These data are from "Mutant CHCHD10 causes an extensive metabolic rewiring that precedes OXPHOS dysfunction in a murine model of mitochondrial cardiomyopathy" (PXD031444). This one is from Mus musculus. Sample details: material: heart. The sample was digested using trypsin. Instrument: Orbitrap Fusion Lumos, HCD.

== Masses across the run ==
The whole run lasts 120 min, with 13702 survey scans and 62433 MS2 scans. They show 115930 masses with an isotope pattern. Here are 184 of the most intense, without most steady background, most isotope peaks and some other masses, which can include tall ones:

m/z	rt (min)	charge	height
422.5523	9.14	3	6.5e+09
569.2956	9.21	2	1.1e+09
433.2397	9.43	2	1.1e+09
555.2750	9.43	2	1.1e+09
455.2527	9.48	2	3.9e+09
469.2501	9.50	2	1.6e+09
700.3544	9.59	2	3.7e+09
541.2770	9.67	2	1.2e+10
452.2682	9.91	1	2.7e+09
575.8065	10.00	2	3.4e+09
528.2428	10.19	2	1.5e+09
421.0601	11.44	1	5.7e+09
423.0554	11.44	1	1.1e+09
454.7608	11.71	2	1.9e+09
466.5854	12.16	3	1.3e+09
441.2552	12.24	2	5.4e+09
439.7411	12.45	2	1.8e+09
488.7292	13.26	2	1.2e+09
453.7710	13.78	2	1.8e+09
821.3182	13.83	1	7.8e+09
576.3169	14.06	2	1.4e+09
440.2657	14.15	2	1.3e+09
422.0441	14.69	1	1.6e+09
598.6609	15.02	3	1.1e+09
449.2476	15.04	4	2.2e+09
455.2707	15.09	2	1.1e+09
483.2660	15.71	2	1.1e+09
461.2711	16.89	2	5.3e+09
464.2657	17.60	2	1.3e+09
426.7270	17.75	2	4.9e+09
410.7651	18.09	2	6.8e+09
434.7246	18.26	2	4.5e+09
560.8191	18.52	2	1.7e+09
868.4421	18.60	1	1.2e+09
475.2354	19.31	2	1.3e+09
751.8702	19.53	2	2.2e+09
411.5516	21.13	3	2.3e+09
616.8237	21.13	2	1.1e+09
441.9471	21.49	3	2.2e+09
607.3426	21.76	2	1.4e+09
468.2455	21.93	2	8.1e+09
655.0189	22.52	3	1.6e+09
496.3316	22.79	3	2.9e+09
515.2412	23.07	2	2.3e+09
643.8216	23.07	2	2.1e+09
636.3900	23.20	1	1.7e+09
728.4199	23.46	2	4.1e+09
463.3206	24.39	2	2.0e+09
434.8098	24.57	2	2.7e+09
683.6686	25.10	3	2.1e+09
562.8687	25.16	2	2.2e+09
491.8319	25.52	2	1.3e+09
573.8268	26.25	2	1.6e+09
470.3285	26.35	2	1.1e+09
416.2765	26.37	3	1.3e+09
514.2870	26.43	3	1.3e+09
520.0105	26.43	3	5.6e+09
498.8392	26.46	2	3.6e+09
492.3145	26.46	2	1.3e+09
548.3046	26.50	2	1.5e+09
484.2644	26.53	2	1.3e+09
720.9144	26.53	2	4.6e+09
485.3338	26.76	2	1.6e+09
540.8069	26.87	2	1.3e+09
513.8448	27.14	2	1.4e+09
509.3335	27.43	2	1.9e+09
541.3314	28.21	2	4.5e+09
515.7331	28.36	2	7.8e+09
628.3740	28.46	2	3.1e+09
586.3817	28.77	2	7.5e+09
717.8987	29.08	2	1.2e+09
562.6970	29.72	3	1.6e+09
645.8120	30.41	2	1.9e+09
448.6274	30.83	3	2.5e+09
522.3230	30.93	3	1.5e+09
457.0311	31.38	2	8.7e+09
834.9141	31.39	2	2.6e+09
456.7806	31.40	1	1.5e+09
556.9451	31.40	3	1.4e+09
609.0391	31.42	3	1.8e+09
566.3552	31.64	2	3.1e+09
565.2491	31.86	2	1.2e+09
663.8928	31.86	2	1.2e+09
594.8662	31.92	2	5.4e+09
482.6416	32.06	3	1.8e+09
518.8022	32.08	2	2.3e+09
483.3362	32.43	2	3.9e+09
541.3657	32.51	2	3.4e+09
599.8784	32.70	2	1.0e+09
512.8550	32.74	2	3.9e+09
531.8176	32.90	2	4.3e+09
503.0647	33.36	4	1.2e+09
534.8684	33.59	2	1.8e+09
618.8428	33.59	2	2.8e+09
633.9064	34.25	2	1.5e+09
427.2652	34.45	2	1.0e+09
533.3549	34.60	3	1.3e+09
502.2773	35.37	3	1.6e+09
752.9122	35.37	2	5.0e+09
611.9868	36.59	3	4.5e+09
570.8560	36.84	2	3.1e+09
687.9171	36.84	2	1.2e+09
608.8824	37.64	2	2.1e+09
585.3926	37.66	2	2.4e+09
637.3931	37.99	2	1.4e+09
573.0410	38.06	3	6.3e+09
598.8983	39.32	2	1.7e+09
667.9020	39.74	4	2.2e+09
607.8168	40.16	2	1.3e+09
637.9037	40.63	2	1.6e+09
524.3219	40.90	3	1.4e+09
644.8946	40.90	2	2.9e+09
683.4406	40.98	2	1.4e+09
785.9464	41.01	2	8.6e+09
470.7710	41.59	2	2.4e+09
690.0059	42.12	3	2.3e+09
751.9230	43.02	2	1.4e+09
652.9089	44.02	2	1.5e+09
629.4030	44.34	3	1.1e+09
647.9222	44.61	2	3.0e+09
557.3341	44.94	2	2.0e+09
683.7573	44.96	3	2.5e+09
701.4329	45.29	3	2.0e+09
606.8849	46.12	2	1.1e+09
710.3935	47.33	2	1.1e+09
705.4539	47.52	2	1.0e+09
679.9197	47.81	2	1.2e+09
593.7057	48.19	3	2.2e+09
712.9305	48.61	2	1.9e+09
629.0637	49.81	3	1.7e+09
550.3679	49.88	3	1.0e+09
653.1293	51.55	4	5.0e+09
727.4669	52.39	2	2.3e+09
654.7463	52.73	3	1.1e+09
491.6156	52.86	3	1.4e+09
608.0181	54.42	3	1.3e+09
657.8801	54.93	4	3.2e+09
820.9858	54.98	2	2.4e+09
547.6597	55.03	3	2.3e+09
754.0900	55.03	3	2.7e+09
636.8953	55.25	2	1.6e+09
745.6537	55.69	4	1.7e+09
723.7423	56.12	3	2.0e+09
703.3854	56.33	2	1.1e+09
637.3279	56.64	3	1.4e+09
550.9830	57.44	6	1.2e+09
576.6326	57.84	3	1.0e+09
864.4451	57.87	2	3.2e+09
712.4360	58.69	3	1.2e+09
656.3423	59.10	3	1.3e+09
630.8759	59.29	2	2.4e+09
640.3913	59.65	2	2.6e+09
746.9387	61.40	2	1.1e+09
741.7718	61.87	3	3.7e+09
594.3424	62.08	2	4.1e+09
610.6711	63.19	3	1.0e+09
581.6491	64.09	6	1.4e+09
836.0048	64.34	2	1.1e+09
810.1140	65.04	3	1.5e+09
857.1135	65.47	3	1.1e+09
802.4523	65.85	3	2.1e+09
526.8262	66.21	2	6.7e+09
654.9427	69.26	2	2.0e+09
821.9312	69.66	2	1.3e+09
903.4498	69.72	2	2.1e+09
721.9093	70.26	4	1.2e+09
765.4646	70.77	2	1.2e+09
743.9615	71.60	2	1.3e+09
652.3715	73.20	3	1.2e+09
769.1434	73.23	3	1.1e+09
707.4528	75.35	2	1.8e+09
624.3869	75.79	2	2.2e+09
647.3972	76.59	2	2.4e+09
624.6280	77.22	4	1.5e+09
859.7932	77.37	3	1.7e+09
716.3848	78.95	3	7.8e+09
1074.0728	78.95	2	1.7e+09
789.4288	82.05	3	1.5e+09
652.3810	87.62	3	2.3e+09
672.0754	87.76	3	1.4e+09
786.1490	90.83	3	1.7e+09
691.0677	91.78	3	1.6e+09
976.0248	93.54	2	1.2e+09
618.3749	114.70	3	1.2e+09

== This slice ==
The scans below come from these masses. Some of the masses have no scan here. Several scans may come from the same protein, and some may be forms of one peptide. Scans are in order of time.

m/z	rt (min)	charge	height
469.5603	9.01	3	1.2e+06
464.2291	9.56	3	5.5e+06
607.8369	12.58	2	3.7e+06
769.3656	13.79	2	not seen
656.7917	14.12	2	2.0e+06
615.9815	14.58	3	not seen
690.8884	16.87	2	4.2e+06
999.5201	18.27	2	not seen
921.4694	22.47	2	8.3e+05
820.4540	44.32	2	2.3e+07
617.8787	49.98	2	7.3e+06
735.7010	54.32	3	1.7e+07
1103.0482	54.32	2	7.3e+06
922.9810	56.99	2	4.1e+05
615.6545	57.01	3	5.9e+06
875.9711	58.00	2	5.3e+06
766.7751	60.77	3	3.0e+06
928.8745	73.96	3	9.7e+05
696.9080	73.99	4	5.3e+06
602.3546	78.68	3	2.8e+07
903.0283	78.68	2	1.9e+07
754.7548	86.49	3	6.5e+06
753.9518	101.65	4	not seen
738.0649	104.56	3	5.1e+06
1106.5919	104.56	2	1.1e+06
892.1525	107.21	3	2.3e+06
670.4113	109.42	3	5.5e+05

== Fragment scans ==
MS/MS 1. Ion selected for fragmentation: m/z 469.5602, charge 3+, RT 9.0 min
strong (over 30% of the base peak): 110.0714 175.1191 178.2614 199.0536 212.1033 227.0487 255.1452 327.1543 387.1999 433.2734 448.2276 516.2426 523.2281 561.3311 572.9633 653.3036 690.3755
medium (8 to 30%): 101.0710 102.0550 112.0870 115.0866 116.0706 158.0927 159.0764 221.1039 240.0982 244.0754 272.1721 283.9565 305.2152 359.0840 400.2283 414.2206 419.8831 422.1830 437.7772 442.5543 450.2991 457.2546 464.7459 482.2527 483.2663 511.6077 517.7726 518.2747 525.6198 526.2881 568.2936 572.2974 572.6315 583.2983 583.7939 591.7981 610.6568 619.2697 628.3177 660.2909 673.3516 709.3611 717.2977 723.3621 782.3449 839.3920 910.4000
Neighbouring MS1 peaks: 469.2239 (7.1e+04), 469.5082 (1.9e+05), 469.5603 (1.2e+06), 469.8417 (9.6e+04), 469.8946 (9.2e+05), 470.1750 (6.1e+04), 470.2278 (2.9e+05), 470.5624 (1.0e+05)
Fragment annotation: 101.0710 imm(Q); 102.0550 imm(E); 110.0714 imm(H); 112.0870 imm(R-NH3); 158.0927 y1-NH3; 175.1191 y1; 305.2152 intact tag; 387.1999 y3-CH4SO; 414.2206 b4 2+; 433.2734 b1; 448.2276 prec-CH4SO 3+; 516.2426 y4-CH4SO; 561.3311 b2; 653.3036 y5-CH4SO; 673.3516 b3-NH3; 690.3755 b3; 717.2977 y5; 782.3449 y6-CH4SO; 910.4000 y7-CH4SO
Peptide: [TMTpro]-QQEHEM[Oxidation]ER 95%
From: Large ribosomal subunit protein mL40 (Mrpl40, Q9Z2Q5)

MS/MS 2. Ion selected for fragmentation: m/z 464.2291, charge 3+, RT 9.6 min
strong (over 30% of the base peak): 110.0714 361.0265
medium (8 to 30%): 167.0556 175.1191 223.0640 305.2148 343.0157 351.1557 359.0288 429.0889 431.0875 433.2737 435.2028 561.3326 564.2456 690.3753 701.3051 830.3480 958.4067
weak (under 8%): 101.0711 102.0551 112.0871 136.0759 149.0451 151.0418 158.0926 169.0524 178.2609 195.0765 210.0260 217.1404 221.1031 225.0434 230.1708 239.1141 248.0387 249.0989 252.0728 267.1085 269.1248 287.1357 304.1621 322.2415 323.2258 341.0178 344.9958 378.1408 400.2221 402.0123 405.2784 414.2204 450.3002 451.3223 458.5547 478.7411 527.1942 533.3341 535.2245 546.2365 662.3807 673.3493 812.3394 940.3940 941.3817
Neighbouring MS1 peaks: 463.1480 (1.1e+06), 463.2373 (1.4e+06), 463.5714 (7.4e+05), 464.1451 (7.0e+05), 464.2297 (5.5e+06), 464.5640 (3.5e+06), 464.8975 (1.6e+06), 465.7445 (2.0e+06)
Against scan 1, this peptide measures about 15.99 Da lighter. Recurring here: scan 1's b1, b2, b3, b4 2+ and y1. Moved by the same mass: that scan's y5 to 701.3051.
Fragment annotation: 101.0711 imm(Q); 102.0551 imm(E); 110.0714 imm(H); 112.0871 imm(R-NH3); 158.0926 y1-NH3; 175.1191 y1; 239.1141 EH-CO internal; 249.0989 EH-H2O internal; 267.1085 EH internal; 287.1357 y2-NH3; 304.1621 y2; 305.2148 intact tag; 351.1557 y5 2+; 405.2784 a1; 414.2204 b4 2+; 433.2737 b1; 435.2028 y3; 458.5547 prec-NH3 3+; 478.7411 b5 2+; 527.1942 EHEM internal; 533.3341 a2; 546.2365 y4-H2O; 561.3326 b2; 564.2456 y4; 662.3807 a3; 673.3493 b3-NH3; 690.3753 b3; 701.3051 y5; 812.3394 y6-H2O; 830.3480 y6; 940.3940 y7-H2O; 941.3817 y7-NH3; 958.4067 y7
Peptide: [TMTpro]-QQEHEMER 99%
From: Large ribosomal subunit protein mL40 (Mrpl40, Q9Z2Q5)

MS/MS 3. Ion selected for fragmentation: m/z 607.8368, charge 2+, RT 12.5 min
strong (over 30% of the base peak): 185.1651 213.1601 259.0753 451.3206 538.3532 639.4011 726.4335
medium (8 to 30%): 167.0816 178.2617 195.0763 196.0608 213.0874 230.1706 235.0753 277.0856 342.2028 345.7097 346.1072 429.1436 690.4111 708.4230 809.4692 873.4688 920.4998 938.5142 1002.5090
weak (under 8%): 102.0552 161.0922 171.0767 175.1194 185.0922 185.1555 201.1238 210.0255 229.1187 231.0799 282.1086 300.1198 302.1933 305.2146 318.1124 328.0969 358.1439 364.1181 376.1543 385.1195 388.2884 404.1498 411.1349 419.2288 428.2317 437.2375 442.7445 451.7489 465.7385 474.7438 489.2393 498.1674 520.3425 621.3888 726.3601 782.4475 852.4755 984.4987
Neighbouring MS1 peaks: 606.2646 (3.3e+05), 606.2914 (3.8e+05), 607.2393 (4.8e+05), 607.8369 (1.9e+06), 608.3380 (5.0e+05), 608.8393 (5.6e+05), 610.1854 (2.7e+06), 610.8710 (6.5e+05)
Fragment annotation: 102.0552 imm(E); 185.1651 a2; 201.1238 VE-CO internal; 213.1601 b2; 229.1187 VE internal; 235.0753 M[Oxidation]S internal; 259.0753 EM[Oxidation]-H2O internal; 277.0856 EM[Oxidation] internal; 305.2146 intact tag; 342.2028 b3; 346.1072 EM[Oxidation]S-H2O internal; 358.1439 VEM[Oxidation]-H2O internal; 364.1181 EM[Oxidation]S internal; 376.1543 VEM[Oxidation] internal; 428.2317 y5-H2O 2+; 437.2375 y5 2+; 451.3206 y1; 489.2393 b4; 520.3425 y2-H2O; 538.3532 y2; 621.3888 y3-H2O; 639.4011 y3; 708.4230 y4-H2O; 726.4335 y4; 809.4692 y5-CH4SO; 873.4688 y5; 938.5142 y6-CH4SO; 984.4987 y6-H2O; 1002.5090 y6
Peptide: IVEM[Oxidation]STSK[TMTpro] 99%
From: Ptms protein (Ptms, Q66JR8) (or a close relative)

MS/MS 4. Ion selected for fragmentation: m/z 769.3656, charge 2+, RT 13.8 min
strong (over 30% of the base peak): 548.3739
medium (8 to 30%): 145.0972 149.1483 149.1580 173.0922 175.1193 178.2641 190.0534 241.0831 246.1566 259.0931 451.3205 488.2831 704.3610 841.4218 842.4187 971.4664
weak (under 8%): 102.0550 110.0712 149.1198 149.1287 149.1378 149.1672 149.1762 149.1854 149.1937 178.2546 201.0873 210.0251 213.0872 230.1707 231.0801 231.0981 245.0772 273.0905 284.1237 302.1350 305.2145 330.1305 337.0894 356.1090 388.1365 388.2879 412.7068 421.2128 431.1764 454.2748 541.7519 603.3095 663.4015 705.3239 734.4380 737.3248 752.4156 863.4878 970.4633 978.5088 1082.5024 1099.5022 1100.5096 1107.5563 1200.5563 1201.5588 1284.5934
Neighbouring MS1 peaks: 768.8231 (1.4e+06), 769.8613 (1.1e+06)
Fragment annotation: 102.0550 imm(E); 145.0972 a2; 173.0922 b2; 284.1237 b3-H2O; 302.1350 b3; 305.2145 intact tag; 330.1305 AEE internal; 388.1365 EEE internal; 431.1764 b4; 451.3205 y1; 548.3739 y2; 663.4015 y3; 734.4380 y4; 863.4878 y5; 978.5088 y6; 1107.5563 y7
Peptide: TAEEEDEADPK[TMTpro] 99%
From: Ptms protein (Ptms, Q66JR8)

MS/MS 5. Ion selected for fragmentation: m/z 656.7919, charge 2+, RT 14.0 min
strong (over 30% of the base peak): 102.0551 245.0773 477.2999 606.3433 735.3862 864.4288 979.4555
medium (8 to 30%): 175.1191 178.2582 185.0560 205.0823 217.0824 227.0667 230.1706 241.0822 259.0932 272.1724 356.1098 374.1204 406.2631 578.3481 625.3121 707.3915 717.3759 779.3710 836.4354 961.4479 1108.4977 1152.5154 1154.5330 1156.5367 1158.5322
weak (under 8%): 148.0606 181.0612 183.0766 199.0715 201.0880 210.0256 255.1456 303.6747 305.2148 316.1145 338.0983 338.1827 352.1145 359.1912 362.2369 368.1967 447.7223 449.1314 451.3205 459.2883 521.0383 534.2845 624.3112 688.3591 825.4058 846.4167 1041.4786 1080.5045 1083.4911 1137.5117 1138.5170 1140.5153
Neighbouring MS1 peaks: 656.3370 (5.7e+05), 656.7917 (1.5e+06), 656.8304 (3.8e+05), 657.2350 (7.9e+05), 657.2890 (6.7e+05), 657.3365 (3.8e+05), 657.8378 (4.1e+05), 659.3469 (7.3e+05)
Fragment annotation: 102.0551 imm(E); 183.0766 AE-H2O internal; 201.0880 AE internal; 205.0823 y2; 217.0824 ED-CO internal; 227.0667 ED-H2O internal; 241.0822 EE-H2O internal; 245.0773 ED internal; 259.0932 EE internal; 305.2148 intact tag; 316.1145 y3-H2O; 356.1098 EED-H2O internal; 374.1204 EED internal; 406.2631 b1; 459.2883 b2-H2O; 477.2999 b2; 578.3481 a3; 606.3433 b3; 707.3915 a4; 717.3759 b4-H2O; 735.3862 b4; 836.4354 a5; 846.4167 b5-H2O; 864.4288 b5; 961.4479 b6-H2O; 979.4555 b6; 1080.5045 a7; 1108.4977 b7
Peptide: [TMTpro]-TAEEEDEAD 99%
From: Ptms protein (Ptms, Q66JR8)

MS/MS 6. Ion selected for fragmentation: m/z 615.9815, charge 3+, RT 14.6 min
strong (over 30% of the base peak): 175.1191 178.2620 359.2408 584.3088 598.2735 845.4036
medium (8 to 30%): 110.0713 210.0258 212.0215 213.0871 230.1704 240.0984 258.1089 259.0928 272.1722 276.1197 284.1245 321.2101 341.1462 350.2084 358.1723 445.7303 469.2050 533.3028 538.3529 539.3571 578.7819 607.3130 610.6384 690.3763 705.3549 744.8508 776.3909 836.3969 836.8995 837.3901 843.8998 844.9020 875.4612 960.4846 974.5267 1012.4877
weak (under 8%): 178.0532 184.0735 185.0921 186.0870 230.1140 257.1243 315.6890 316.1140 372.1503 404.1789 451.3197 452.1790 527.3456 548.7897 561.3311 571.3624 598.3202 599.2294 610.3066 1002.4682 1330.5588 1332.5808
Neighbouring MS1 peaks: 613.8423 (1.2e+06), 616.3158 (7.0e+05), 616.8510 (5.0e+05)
Against scan 2, the neutral mass is about 455.26 Da heavier. Shared peaks include that scan's b2, b3 and y1. Moved by the same mass, divided by the ion's charge: scan 2's y5 2+ to 578.7819 (y9 2+ here).
Fragment annotation: 110.0713 imm(H); 175.1191 y1; 315.6890 y5 2+; 359.2408 y3; 445.7303 y7 2+; 561.3311 b2; 578.7819 y9 2+; 610.3066 prec-NH3 3+; 690.3763 b3; 1002.4682 y8-NH3
Peptide: [TMTpro]-QQEHEMERDAIR 99%
From: Large ribosomal subunit protein mL40 (Mrpl40, Q9Z2Q5)

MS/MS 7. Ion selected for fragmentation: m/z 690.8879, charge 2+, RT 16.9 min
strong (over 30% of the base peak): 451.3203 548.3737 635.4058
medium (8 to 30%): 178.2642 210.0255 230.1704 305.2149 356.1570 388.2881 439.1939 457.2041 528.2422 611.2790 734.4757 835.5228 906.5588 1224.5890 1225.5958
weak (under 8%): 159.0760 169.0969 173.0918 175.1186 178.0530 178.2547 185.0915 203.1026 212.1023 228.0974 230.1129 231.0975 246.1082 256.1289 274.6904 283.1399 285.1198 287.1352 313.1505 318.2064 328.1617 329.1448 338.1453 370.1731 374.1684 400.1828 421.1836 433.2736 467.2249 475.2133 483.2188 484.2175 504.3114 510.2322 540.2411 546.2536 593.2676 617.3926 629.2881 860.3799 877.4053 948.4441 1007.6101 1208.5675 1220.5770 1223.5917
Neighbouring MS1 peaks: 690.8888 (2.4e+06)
Fragment annotation: 159.0760 GT internal; 173.0918 AT internal; 185.0915 SP internal; 212.1023 TGA-H2O internal; 228.0974 b3-H2O; 230.1129 TGA internal; 246.1082 b3; 285.1198 b4-H2O; 287.1352 GTGA internal; 305.2149 intact tag; 356.1570 b5-H2O; 374.1684 b5; 451.3203 y1; 457.2041 b6-H2O; 475.2133 b6; 504.3114 y7 2+; 528.2422 b7-H2O; 546.2536 b7; 548.3737 y2; 617.3926 y3-H2O; 629.2881 b8-H2O; 635.4058 y3; 734.4757 y4; 835.5228 y5; 906.5588 y6; 1007.6101 y7
Peptide: SGTGATATVSPK[TMTpro] 99%
From: Actin-histidine N-methyltransferase (Setd3, Q91WC0)

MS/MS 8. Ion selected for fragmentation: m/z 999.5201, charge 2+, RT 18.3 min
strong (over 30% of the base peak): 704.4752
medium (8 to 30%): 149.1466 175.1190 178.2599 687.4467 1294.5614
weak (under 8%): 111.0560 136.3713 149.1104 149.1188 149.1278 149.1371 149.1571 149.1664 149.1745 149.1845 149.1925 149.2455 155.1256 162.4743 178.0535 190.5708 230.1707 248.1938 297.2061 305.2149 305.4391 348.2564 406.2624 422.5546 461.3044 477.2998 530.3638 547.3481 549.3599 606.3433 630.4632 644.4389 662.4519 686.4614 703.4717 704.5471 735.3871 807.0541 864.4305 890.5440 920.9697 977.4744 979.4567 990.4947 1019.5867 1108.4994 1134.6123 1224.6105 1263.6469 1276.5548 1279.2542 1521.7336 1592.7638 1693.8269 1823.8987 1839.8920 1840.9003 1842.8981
Relative to scan 5, the neutral mass is about 685.46 Da heavier. Recurring here: that scan's b1, b2, b3, b4, b5, b6 and b7. Moved by the same mass: that scan's y2 to 890.5440 (y5 here).
Fragment annotation: 175.1190 y1; 305.2149 intact tag; 406.2624 b1; 477.2998 b2; 530.3638 PK[TMTpro] internal; 606.3433 b3; 686.4614 y3-H2O; 687.4467 y3-NH3; 704.4752 y3; 735.3871 b4; 864.4305 b5; 890.5440 y5; 979.4567 b6; 1019.5867 y6; 1108.4994 b7; 1134.6123 y7; 1263.6469 y8; 1276.5548 b9-H2O; 1294.5614 b9; 1521.7336 y10; 1592.7638 y11; 1823.8987 b11
Peptide: [TMTpro]-TAEEEDEADPK[TMTpro]R 99%
From: Ptms protein (Ptms, Q66JR8)

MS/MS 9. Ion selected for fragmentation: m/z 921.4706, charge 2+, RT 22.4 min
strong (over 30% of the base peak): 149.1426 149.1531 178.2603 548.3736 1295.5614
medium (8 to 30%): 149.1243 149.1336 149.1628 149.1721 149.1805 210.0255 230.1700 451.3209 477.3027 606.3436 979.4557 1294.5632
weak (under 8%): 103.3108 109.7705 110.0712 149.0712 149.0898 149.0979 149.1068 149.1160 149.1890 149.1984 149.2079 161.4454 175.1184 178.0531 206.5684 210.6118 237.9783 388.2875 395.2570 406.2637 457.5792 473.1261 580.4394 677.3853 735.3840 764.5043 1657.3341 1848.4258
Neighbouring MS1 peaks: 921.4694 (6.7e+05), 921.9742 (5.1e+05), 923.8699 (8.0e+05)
Against scan 4, the neutral mass is about 304.21 Da heavier. Shared peaks include that scan's y1 and y2. Shifted by that mass: that scan's b2 to 477.3027, b3 to 606.3436, b4 to 735.3840.
Fragment annotation: 406.2637 b1; 451.3209 y1; 477.3027 b2; 548.3736 y2; 606.3436 b3; 735.3840 b4; 979.4557 b6; 1294.5632 b9
Peptide: [TMTpro]-TAEEEDEADPK[TMTpro] 99%
From: Ptms protein (Ptms, Q66JR8)

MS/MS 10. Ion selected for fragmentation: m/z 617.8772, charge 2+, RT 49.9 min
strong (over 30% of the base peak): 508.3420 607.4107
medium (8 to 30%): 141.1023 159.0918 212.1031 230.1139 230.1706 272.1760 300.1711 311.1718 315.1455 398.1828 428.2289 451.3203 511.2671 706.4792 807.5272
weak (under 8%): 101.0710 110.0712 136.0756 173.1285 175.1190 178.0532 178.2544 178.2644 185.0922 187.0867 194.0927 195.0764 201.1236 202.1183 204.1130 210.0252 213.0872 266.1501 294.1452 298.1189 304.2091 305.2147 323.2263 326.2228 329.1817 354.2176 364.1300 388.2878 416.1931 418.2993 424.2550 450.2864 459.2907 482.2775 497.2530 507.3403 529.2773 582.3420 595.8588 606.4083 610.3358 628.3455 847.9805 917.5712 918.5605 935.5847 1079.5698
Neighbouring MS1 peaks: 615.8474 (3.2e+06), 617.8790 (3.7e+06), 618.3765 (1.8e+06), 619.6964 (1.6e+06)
Fragment annotation: 101.0710 imm(Q); 159.0918 imm(W); 173.1285 TV-CO internal; 201.1236 TV internal; 202.1183 QT-CO internal; 212.1031 QT-H2O internal; 230.1139 QT internal; 272.1760 a2; 300.1711 b2; 305.2147 intact tag; 311.1718 QTV-H2O internal; 315.1455 WQ internal; 329.1817 QTV internal; 398.1828 WQT-H2O internal; 416.1931 WQT internal; 428.2289 b3; 451.3203 y1; 459.2907 y6-H2O 2+; 508.3420 y2; 511.2671 b4-H2O; 529.2773 b4; 607.4107 y3; 610.3358 b5-H2O; 628.3455 b5; 706.4792 y4; 807.5272 y5; 917.5712 y6-H2O; 918.5605 y6-NH3; 935.5847 y6
Peptide: LWQTVVGK[TMTpro] 99%
From: Serine-threonine kinase receptor-associated protein (Strap, Q9Z1Z2)

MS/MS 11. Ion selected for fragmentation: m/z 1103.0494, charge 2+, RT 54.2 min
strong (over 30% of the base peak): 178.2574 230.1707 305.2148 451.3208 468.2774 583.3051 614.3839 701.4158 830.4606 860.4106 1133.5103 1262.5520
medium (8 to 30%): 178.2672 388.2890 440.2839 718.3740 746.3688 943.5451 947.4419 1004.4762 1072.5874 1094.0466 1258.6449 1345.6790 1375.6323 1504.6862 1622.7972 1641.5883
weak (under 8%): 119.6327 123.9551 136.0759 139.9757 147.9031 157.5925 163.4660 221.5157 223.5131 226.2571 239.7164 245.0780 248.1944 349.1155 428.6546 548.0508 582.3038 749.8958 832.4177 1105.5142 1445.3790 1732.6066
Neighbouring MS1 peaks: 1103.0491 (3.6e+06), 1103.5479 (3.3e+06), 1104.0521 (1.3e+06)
Fragment annotation: 136.0759 imm(Y); 305.2148 intact tag; 440.2839 a1; 451.3208 y1; 468.2774 b1; 583.3051 b2; 614.3839 y2; 701.4158 y3; 718.3740 a3; 746.3688 b3; 830.4606 y4; 832.4177 a4; 860.4106 b4; 943.5451 y5; 947.4419 b5; 1004.4762 b6; 1072.5874 y6; 1094.0466 prec-H2O 2+; 1105.5142 a7; 1133.5103 b7; 1258.6449 y8; 1262.5520 b8; 1345.6790 y9; 1375.6323 b9; 1504.6862 b10; 1622.7972 y11
Peptide: [TMTpro]-YDYNSGEELESYK[TMTpro] 99%
From: Serine-threonine kinase receptor-associated protein (Strap, Q9Z1Z2)

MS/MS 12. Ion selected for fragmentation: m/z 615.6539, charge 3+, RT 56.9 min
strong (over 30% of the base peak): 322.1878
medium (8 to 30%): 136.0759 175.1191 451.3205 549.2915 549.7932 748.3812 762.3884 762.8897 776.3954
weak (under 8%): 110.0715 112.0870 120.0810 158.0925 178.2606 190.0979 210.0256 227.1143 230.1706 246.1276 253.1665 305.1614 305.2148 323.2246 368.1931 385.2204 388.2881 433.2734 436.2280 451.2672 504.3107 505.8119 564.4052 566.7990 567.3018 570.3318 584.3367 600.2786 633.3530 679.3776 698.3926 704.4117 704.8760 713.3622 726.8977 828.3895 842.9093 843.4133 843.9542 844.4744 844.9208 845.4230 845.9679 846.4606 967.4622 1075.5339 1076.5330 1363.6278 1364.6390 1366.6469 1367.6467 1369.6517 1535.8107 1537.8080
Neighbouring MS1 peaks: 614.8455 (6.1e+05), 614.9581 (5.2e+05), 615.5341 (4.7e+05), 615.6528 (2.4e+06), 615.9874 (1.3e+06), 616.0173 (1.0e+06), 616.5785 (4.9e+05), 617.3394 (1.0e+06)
Fragment annotation: 112.0870 imm(R-NH3); 120.0810 imm(F); 136.0759 imm(Y); 158.0925 y1-NH3; 175.1191 y1; 305.1614 y2-NH3; 305.2148 intact tag; 322.1878 y2; 385.2204 DIR internal; 433.2734 b1; 504.3107 b2; 549.2915 y8 2+; 549.7932 y8 2+ 13C; 566.7990 b7 2+; 567.3018 b7 2+ 13C; 600.2786 y4; 633.3530 b3; 704.8760 b9 2+; 713.3622 y5; 748.3812 b4; 762.3884 b10 2+; 762.8897 b10 2+ 13C; 828.3895 y6; 967.4622 y7-NH3
Peptide: [TMTpro]-QAEDIRDIYDFR 99%
From: Calcium/calmodulin-dependent protein kinase type 1 (Camk1, Q91YS8)

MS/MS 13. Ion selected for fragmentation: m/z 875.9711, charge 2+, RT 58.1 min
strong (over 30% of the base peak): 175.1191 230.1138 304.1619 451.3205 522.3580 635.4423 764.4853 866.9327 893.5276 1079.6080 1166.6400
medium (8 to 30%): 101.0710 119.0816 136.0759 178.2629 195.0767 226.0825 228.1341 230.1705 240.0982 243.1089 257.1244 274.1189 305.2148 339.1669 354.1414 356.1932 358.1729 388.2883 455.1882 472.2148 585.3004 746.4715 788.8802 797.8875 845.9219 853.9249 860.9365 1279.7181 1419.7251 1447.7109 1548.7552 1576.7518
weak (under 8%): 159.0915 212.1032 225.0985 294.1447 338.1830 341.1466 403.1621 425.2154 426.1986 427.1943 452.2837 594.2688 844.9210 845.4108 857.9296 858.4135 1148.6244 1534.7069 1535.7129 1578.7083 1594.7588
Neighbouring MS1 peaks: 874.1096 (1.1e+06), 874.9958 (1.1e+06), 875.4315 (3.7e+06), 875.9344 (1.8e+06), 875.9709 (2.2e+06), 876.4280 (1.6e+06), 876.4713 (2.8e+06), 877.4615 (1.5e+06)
Fragment annotation: 101.0710 imm(Q); 159.0915 imm(W); 212.1032 b2-H2O; 228.1341 NL internal; 230.1138 b2; 243.1089 QN internal; 257.1244 QQ internal; 274.1189 SW internal; 305.2148 intact tag; 341.1466 b3-NH3; 356.1932 QNL internal; 358.1729 b3; 403.1621 SWE internal; 451.3205 y1; 455.1882 b4-NH3; 472.2148 b4; 522.3580 y2; 585.3004 b5; 635.4423 y3; 746.4715 y4-H2O; 764.4853 y4; 858.4135 b7; 893.5276 y5; 1079.6080 y6; 1148.6244 y7-H2O; 1166.6400 y7; 1279.7181 y8
Peptide: TQQNLSWEEIAK[TMTpro] 99%
From: 2-methoxy-6-polyprenyl-1,4-benzoquinol methylase, mitochondrial (Coq5, Q9CXI0)

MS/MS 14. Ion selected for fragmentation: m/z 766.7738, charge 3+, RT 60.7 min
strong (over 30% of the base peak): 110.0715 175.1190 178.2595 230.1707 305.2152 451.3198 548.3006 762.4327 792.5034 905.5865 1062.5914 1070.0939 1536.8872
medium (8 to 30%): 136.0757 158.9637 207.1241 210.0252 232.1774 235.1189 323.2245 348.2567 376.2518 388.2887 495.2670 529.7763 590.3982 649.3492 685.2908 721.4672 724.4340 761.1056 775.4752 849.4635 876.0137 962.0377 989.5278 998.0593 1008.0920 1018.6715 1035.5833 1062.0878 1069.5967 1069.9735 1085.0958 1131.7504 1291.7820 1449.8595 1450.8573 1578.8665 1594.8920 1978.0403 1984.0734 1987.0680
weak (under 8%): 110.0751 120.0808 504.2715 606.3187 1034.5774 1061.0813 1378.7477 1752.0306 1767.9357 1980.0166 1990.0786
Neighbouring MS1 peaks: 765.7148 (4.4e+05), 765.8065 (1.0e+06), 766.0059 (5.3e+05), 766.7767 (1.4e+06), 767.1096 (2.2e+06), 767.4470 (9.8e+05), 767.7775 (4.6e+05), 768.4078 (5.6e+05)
Fragment annotation: 175.1190 y1; 305.2152 intact tag; 348.2567 a1; 376.2518 b1; 548.3006 b3; 590.3982 y2-NH3; 649.3492 b4; 721.4672 y3; 761.1056 prec-NH3 3+; 762.4327 b5; 775.4752 y4-NH3; 792.5034 y4; 849.4635 b6; 876.0137 y13 2+; 905.5865 y5; 962.0377 y15 2+; 989.5278 b8-H2O; 1018.6715 y6; 1131.7504 y7; 1291.7820 y8; 1449.8595 y10; 1450.8573 y10 13C; 1536.8872 y11
Peptide: [TMTpro]-AGDTLSGTC[Carbamidomethyl]LLIANK[TMTpro]R 99%
From: Histone-arginine methyltransferase CARM1 (Carm1, Q9WVG6)

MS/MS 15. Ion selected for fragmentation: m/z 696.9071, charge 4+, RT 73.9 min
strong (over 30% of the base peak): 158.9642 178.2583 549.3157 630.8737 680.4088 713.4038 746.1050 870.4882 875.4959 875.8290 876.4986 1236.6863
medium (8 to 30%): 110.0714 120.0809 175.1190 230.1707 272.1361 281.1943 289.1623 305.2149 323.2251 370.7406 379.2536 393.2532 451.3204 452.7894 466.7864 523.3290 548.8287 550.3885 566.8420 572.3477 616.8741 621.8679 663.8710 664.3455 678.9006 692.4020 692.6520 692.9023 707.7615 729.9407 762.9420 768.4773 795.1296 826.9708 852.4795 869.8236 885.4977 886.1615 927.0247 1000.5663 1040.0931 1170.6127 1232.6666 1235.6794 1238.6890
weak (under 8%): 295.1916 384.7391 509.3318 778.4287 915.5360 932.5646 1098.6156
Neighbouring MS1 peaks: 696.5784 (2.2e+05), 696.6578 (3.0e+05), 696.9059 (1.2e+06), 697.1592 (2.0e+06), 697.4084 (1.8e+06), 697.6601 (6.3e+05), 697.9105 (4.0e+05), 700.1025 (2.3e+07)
Fragment annotation: 120.0809 imm(F); 175.1190 y1; 272.1361 y2-NH3; 289.1623 y2; 295.1916 b2 2+; 305.2149 intact tag; 384.7391 b4-NH3 2+; 393.2532 b4 2+; 466.7864 b5 2+; 523.3290 b6 2+; 548.8287 y6 2+; 549.3157 y4; 566.8420 b7 2+; 572.3477 b2-NH3; 621.8679 b8-H2O 2+; 630.8737 b8 2+; 663.8710 y8 2+; 664.3455 y5; 680.4088 b9 2+; 692.4020 prec-H2O 4+; 692.6520 prec-NH3 4+; 692.9023 prec-NH3 4+ 13C; 707.7615 b13 3+; 713.4038 y9 2+; 729.9407 b10 2+; 746.1050 b14 3+; 762.9420 y10 2+; 768.4773 b4-NH3; 778.4287 TEK[TMTpro]D internal; 795.1296 b15 3+; 826.9708 y11 2+; 870.4882 y12 2+; 915.5360 b5-NH3; 927.0247 y13 2+; 932.5646 b5; 1000.5663 y14 2+; 1098.6156 y16 2+
Peptide: [TMTpro]-RQPVFISQVVTEK[TMTpro]DFLNR 99%
From: Protein transport protein Sec31A (Sec31a, Q3UPL0)

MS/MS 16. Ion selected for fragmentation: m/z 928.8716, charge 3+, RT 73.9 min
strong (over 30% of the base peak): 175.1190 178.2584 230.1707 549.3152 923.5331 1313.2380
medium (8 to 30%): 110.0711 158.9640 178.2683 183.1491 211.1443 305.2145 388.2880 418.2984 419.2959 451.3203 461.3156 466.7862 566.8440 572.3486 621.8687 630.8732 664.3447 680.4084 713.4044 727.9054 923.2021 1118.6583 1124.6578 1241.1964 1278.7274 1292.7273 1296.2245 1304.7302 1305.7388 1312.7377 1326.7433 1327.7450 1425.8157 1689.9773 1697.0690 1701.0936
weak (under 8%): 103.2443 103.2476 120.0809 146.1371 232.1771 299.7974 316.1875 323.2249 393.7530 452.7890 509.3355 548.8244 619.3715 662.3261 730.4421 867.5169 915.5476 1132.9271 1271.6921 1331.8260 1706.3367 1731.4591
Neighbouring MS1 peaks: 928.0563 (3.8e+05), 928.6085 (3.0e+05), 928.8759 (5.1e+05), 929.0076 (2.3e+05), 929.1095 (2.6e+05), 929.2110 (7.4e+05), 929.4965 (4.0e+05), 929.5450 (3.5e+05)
Same neutral mass as scan 15, in a different charge state and at about the same time. Recurring here: that scan's b7 2+, b8 2+, b9 2+, y1, y4, y5, y6 2+ and y9 2+.
Fragment annotation: 120.0809 imm(F); 175.1190 y1; 305.2145 intact tag; 461.3156 b1; 466.7862 b5 2+; 548.8244 y6 2+; 549.3152 y4; 566.8440 b7 2+; 572.3486 b2-NH3; 621.8687 b8-H2O 2+; 630.8732 b8 2+; 664.3447 y5; 680.4084 b9 2+; 713.4044 y9 2+; 923.2021 prec-NH3 3+; 923.5331 prec-NH3 3+ 13C; 1118.6583 b14 2+; 1305.7388 b17 2+; 1326.7433 y8; 1425.8157 y9
Peptide: [TMTpro]-RQPVFISQVVTEK[TMTpro]DFLNR 99%
From: Protein transport protein Sec31A (Sec31a, Q3UPL0)

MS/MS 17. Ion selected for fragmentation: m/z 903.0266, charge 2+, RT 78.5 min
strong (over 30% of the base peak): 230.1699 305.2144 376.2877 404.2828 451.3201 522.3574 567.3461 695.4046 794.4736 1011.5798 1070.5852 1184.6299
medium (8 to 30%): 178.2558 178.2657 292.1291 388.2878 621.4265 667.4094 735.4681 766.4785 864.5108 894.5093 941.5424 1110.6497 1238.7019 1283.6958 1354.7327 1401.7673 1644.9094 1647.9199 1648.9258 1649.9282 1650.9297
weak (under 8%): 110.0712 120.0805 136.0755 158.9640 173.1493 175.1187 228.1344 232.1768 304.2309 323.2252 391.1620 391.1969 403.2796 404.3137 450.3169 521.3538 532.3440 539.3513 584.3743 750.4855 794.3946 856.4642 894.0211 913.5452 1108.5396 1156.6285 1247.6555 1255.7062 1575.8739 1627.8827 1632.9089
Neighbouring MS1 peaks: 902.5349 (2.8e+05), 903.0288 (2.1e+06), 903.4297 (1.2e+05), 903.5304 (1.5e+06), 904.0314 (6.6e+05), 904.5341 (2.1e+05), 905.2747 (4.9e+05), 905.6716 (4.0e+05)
Fragment annotation: 120.0805 imm(F); 136.0755 imm(Y); 228.1344 QV internal; 292.1291 YQ internal; 305.2144 intact tag; 376.2877 a1; 391.1620 FEN internal; 391.1969 YQV internal; 404.2828 b1; 451.3201 y1; 522.3574 y2; 539.3513 a2; 567.3461 b2; 621.4265 y3; 667.4094 a3; 695.4046 b3; 735.4681 y4; 766.4785 a4; 794.4736 b4; 864.5108 y5; 894.0211 prec-H2O 2+; 894.5093 prec-NH3 2+; 913.5452 a5; 941.5424 b5; 1011.5798 y6; 1070.5852 b6; 1110.6497 y7; 1156.6285 a7; 1184.6299 b7; 1238.7019 y8; 1255.7062 a8; 1283.6958 b8; 1354.7327 b9; 1401.7673 y9
Peptide: [TMTpro]-VYQVFENVAK[TMTpro] 99%
From: 2-methoxy-6-polyprenyl-1,4-benzoquinol methylase, mitochondrial (Coq5, Q9CXI0)

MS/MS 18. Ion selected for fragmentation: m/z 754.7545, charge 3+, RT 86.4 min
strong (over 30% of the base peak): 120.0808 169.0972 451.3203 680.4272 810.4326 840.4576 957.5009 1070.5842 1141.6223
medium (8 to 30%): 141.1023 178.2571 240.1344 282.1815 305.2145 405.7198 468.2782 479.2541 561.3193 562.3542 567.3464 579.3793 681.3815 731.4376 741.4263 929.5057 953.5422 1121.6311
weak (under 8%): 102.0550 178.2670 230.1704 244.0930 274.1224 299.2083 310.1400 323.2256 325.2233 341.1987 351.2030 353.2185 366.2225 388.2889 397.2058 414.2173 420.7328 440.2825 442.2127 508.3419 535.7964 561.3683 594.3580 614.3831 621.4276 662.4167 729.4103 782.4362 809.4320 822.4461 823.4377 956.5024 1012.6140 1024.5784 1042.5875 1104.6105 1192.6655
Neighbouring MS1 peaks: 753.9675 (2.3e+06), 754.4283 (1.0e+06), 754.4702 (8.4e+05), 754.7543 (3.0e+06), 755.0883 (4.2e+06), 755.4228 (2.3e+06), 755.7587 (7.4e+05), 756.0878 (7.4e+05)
Fragment annotation: 102.0550 imm(E); 120.0808 imm(F); 141.1023 AP-CO internal; 169.0972 AP internal; 240.1344 APA internal; 244.0930 NE internal; 274.1224 LC[Carbamidomethyl] internal; 282.1815 LAP internal; 305.2145 intact tag; 353.2185 LAPA internal; 420.7328 y4 2+; 440.2825 a1; 442.2127 PALC[Carbamidomethyl] internal; 451.3203 y1; 468.2782 b1; 561.3193 y7 2+; 561.3683 y2-H2O; 562.3542 y2-NH3; 567.3464 b2; 579.3793 y2; 662.4167 y3-H2O; 680.4272 y3; 782.4362 y11-H2O 2+; 810.4326 b4; 822.4461 y4-H2O; 823.4377 y4-NH3; 840.4576 y4; 929.5057 a5; 953.5422 y5; 957.5009 b5; 1024.5784 y6; 1042.5875 a6; 1070.5842 b6; 1104.6105 y7-NH3; 1121.6311 y7; 1141.6223 b7; 1192.6655 y8
Peptide: [TMTpro]-YVNEFLAPALC[Carbamidomethyl]TQK[TMTpro] 99%
From: phosphopyruvate hydratase (Eno1, B0QZL1)

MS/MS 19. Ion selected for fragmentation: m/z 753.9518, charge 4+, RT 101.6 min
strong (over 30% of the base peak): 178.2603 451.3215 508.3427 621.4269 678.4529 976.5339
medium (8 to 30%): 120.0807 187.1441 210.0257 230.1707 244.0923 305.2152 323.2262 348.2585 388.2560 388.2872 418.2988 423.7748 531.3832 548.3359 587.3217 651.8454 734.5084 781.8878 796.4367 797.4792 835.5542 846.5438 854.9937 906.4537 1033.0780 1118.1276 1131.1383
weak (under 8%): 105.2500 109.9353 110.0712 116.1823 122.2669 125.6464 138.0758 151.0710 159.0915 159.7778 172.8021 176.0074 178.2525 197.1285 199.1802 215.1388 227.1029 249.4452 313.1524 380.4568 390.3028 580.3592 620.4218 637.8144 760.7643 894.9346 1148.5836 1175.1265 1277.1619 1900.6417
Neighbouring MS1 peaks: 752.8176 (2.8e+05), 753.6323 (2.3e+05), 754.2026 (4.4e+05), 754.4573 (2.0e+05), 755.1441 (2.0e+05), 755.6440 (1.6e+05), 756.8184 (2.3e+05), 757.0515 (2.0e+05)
Fragment annotation: 120.0807 imm(F); 187.1441 IT-CO internal; 197.1285 IT-H2O internal; 215.1388 IT internal; 244.0923 DQ internal; 305.2152 intact tag; 390.3028 a1; 418.2988 b1; 451.3215 y1; 508.3427 y2; 531.3832 b2; 548.3359 DK[TMTpro] internal; 621.4269 y3; 678.4529 b3; 734.5084 y4; 797.4792 b9 2+; 835.5542 y5; 846.5438 b5; 854.9937 b10 2+; 976.5339 b12 2+; 1033.0780 b13 2+; 1131.1383 b15-H2O 2+
Peptide: [TMTpro]-IIFPAAEDK[TMTpro]DQDLITIIGK[TMTpro] 99%
From: Vigilin (Hdlbp, Q8VDJ3)

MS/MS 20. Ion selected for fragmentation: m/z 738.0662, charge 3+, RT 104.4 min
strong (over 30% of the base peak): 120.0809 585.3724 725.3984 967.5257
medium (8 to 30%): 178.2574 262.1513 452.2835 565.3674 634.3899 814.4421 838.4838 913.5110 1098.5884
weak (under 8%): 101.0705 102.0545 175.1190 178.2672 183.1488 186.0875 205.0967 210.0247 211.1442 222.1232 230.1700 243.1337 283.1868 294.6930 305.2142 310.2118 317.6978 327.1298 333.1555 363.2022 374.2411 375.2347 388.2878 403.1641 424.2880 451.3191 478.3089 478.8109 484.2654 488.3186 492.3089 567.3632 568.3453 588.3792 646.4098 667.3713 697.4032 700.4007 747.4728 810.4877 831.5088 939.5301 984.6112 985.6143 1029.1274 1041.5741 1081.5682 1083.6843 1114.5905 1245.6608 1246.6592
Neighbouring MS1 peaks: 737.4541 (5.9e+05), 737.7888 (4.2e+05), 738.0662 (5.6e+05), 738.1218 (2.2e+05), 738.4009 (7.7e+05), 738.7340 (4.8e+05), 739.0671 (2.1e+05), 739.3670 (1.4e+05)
Fragment annotation: 101.0705 imm(Q); 102.0545 imm(E); 120.0809 imm(F); 175.1190 y1; 183.1488 PL-CO internal; 186.0875 GQ internal; 205.0967 FG internal; 211.1442 PL internal; 243.1337 LE internal; 262.1513 y2; 305.2142 intact tag; 327.1298 NDP internal; 333.1555 FGQ internal; 375.2347 y3; 403.1641 C[Carbamidomethyl]LE internal; 424.2880 a1; 452.2835 b1; 488.3186 y4; 565.3674 b2; 567.3632 y5-H2O; 568.3453 y5-NH3; 585.3724 y5; 697.4032 a3; 700.4007 y6; 725.3984 b3; 810.4877 a4; 814.4421 y7; 838.4838 b4; 913.5110 y8; 939.5301 a5; 967.5257 b5; 1041.5741 y9; 1081.5682 y10-NH3; 1098.5884 y10; 1114.5905 b6; 1245.6608 y11; 1246.6592 y11 13C
Peptide: [TMTpro]-FLC[Carbamidomethyl]LEFGQVNDPLISR 99%
From: 2-methoxy-6-polyprenyl-1,4-benzoquinol methylase, mitochondrial (Coq5, Q9CXI0)

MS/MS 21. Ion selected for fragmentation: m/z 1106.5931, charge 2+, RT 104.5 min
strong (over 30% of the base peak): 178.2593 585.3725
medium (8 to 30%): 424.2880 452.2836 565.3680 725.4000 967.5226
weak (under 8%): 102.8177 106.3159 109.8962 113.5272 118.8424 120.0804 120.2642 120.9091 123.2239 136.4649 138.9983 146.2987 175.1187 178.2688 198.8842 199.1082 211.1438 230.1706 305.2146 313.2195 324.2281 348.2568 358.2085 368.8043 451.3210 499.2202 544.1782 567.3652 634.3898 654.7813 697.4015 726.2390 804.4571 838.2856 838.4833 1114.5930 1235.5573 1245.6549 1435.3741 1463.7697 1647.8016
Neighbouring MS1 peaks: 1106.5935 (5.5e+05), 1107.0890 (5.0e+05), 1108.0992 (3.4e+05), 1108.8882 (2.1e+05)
Same neutral mass as scan 20, in a different charge state and at about the same time. Recurring here: that scan's b2, b3, b4, b5, b6, y1, y5 and y11.
Fragment annotation: 120.0804 imm(F); 175.1187 y1; 211.1438 PL internal; 305.2146 intact tag; 324.2281 PLI internal; 358.2085 y3-NH3; 424.2880 a1; 452.2836 b1; 565.3680 b2; 567.3652 y5-H2O; 585.3725 y5; 697.4015 a3; 725.4000 b3; 838.4833 b4; 967.5226 b5; 1114.5930 b6; 1245.6549 y11; 1647.8016 y14
Peptide: [TMTpro]-FLC[Carbamidomethyl]LEFGQVNDPLISR 99%
From: 2-methoxy-6-polyprenyl-1,4-benzoquinol methylase, mitochondrial (Coq5, Q9CXI0)

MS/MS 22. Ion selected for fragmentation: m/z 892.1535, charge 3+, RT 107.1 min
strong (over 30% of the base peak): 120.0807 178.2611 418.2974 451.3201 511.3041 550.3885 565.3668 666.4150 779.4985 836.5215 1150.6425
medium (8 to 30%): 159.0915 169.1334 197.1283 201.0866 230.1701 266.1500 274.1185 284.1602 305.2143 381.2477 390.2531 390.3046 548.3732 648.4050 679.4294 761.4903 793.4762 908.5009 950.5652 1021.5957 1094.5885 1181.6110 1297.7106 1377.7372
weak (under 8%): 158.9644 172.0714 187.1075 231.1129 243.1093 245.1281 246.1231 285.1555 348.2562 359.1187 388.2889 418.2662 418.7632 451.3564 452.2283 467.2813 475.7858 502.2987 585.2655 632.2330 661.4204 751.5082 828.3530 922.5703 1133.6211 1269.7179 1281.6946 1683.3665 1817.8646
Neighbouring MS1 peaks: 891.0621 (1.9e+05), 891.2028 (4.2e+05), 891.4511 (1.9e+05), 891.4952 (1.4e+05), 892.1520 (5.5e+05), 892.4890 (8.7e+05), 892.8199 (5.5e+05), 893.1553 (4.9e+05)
Fragment annotation: 120.0807 imm(F); 159.0915 imm(W); 169.1334 PV-CO internal; 172.0714 GN internal; 187.1075 VS internal; 197.1283 PV internal; 201.0866 AE internal; 243.1093 GNA internal; 245.1281 FP internal; 246.1231 SW-CO internal; 266.1500 PVS-H2O internal; 274.1185 SW internal; 284.1602 PVS internal; 285.1555 LGN internal; 305.2143 intact tag; 359.1187 DNE internal; 390.3046 a1; 418.2974 b1; 451.3201 y1; 550.3885 y2; 565.3668 b2; 585.2655 PVSWD internal; 648.4050 b3-H2O; 661.4204 y3-H2O; 666.4150 b3; 679.4294 y3; 751.5082 a4; 761.4903 b4-H2O; 779.4985 b4; 793.4762 y4; 836.5215 b5; 908.5009 y5; 922.5703 a6; 950.5652 b6; 1021.5957 b7; 1094.5885 y6; 1133.6211 b8-NH3; 1150.6425 b8; 1181.6110 y7; 1269.7179 a9; 1297.7106 b9; 1377.7372 y9
Peptide: [TMTpro]-IFTLGNAEFPVSWDNEVK[TMTpro] 99%
From: Actin-histidine N-methyltransferase (Setd3, Q91WC0)

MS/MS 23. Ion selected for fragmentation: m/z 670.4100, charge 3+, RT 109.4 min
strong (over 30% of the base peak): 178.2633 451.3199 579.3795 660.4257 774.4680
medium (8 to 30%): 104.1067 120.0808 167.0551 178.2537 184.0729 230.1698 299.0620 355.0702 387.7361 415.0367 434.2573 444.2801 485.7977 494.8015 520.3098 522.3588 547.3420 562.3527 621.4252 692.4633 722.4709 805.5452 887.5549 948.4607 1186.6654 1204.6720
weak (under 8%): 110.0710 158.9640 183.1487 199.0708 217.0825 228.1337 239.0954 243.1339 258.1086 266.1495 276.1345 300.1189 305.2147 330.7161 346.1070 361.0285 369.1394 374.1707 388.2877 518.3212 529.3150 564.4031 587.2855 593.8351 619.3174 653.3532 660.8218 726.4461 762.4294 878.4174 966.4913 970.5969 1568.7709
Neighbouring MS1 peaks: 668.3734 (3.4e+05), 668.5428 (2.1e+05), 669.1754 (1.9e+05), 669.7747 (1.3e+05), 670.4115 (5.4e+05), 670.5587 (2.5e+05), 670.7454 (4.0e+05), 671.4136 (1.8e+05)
Fragment annotation: 199.0708 SE-H2O internal; 217.0825 SE internal; 228.1337 LN internal; 243.1339 EL internal; 305.2147 intact tag; 434.2573 b1; 451.3199 y1; 547.3420 b2; 562.3527 y2-NH3; 579.3795 y2; 660.4257 b3; 692.4633 y3; 774.4680 b4; 805.5452 y4; 887.5549 b5; 970.5969 b6-H2O; 1186.6654 b8-H2O; 1204.6720 b8
Peptide: [TMTpro]-EILNLTSELLQK[TMTpro] 99%
From: Actin-histidine N-methyltransferase (Setd3, Q91WC0)

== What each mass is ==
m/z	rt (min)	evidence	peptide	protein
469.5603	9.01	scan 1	[TMTpro]-QQEHEM[Oxidation]ER	Mrpl40
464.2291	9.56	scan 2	[TMTpro]-QQEHEMER	Mrpl40
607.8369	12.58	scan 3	IVEM[Oxidation]STSK[TMTpro]	Ptms (or a close relative)
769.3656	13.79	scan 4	TAEEEDEADPK[TMTpro]	Ptms
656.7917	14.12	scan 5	[TMTpro]-TAEEEDEAD	Ptms
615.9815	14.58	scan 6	[TMTpro]-QQEHEMERDAIR	Mrpl40
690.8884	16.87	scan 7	SGTGATATVSPK[TMTpro]	Setd3
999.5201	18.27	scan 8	[TMTpro]-TAEEEDEADPK[TMTpro]R	Ptms
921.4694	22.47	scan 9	[TMTpro]-TAEEEDEADPK[TMTpro]	Ptms
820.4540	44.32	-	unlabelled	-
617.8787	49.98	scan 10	LWQTVVGK[TMTpro]	Strap
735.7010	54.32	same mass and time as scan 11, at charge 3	[TMTpro]-YDYNSGEELESYK[TMTpro]	Strap
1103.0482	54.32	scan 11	[TMTpro]-YDYNSGEELESYK[TMTpro]	Strap
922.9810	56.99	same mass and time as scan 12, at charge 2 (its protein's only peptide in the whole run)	[TMTpro]-QAEDIRDIYDFR	Camk1 (rests on one peptide)
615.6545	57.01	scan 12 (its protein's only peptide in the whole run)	[TMTpro]-QAEDIRDIYDFR	Camk1 (rests on one peptide)
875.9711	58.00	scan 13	TQQNLSWEEIAK[TMTpro]	Coq5
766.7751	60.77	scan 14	[TMTpro]-AGDTLSGTC[Carbamidomethyl]LLIANK[TMTpro]R	Carm1
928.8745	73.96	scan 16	[TMTpro]-RQPVFISQVVTEK[TMTpro]DFLNR	Sec31a
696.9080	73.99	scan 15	[TMTpro]-RQPVFISQVVTEK[TMTpro]DFLNR	Sec31a
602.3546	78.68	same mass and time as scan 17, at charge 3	[TMTpro]-VYQVFENVAK[TMTpro]	Coq5
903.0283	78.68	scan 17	[TMTpro]-VYQVFENVAK[TMTpro]	Coq5
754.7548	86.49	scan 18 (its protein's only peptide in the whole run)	[TMTpro]-YVNEFLAPALC[Carbamidomethyl]TQK[TMTpro]	Eno1 (rests on one peptide)
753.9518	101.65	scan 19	[TMTpro]-IIFPAAEDK[TMTpro]DQDLITIIGK[TMTpro]	Hdlbp
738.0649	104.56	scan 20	[TMTpro]-FLC[Carbamidomethyl]LEFGQVNDPLISR	Coq5
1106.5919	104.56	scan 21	[TMTpro]-FLC[Carbamidomethyl]LEFGQVNDPLISR	Coq5
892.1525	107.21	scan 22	[TMTpro]-IFTLGNAEFPVSWDNEVK[TMTpro]	Setd3
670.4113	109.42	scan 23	[TMTpro]-EILNLTSELLQK[TMTpro]	Setd3

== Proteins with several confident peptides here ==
- Scans 1, 2 and 6: 2 peptides of Large ribosomal subunit protein mL40 (Mrpl40, Q9Z2Q5). These scans cover residues 126-137 of its 206 residues.
- Scans 3, 4, 5, 8 and 9: 4 peptides of Ptms protein (Ptms, Q66JR8). These scans cover residues 40-47 and 191-202 of its 211 residues. 1 of the peptides could also come from a close relative.
- Scans 7, 22 and 23: 3 peptides of Actin-histidine N-methyltransferase (Setd3, Q91WC0). These scans cover residues 12-35 and 408-425 of its 594 residues.
- Scans 10 and 11: 2 peptides of Serine-threonine kinase receptor-associated protein (Strap, Q9Z1Z2). These scans cover residues 250-262 and 291-298 of its 350 residues.
- Scans 13, 17, 20 and 21: 3 peptides of 2-methoxy-6-polyprenyl-1,4-benzoquinol methylase, mitochondrial (Coq5, Q9CXI0). These scans cover residues 68-77, 142-153 and 242-257 of its 327 residues.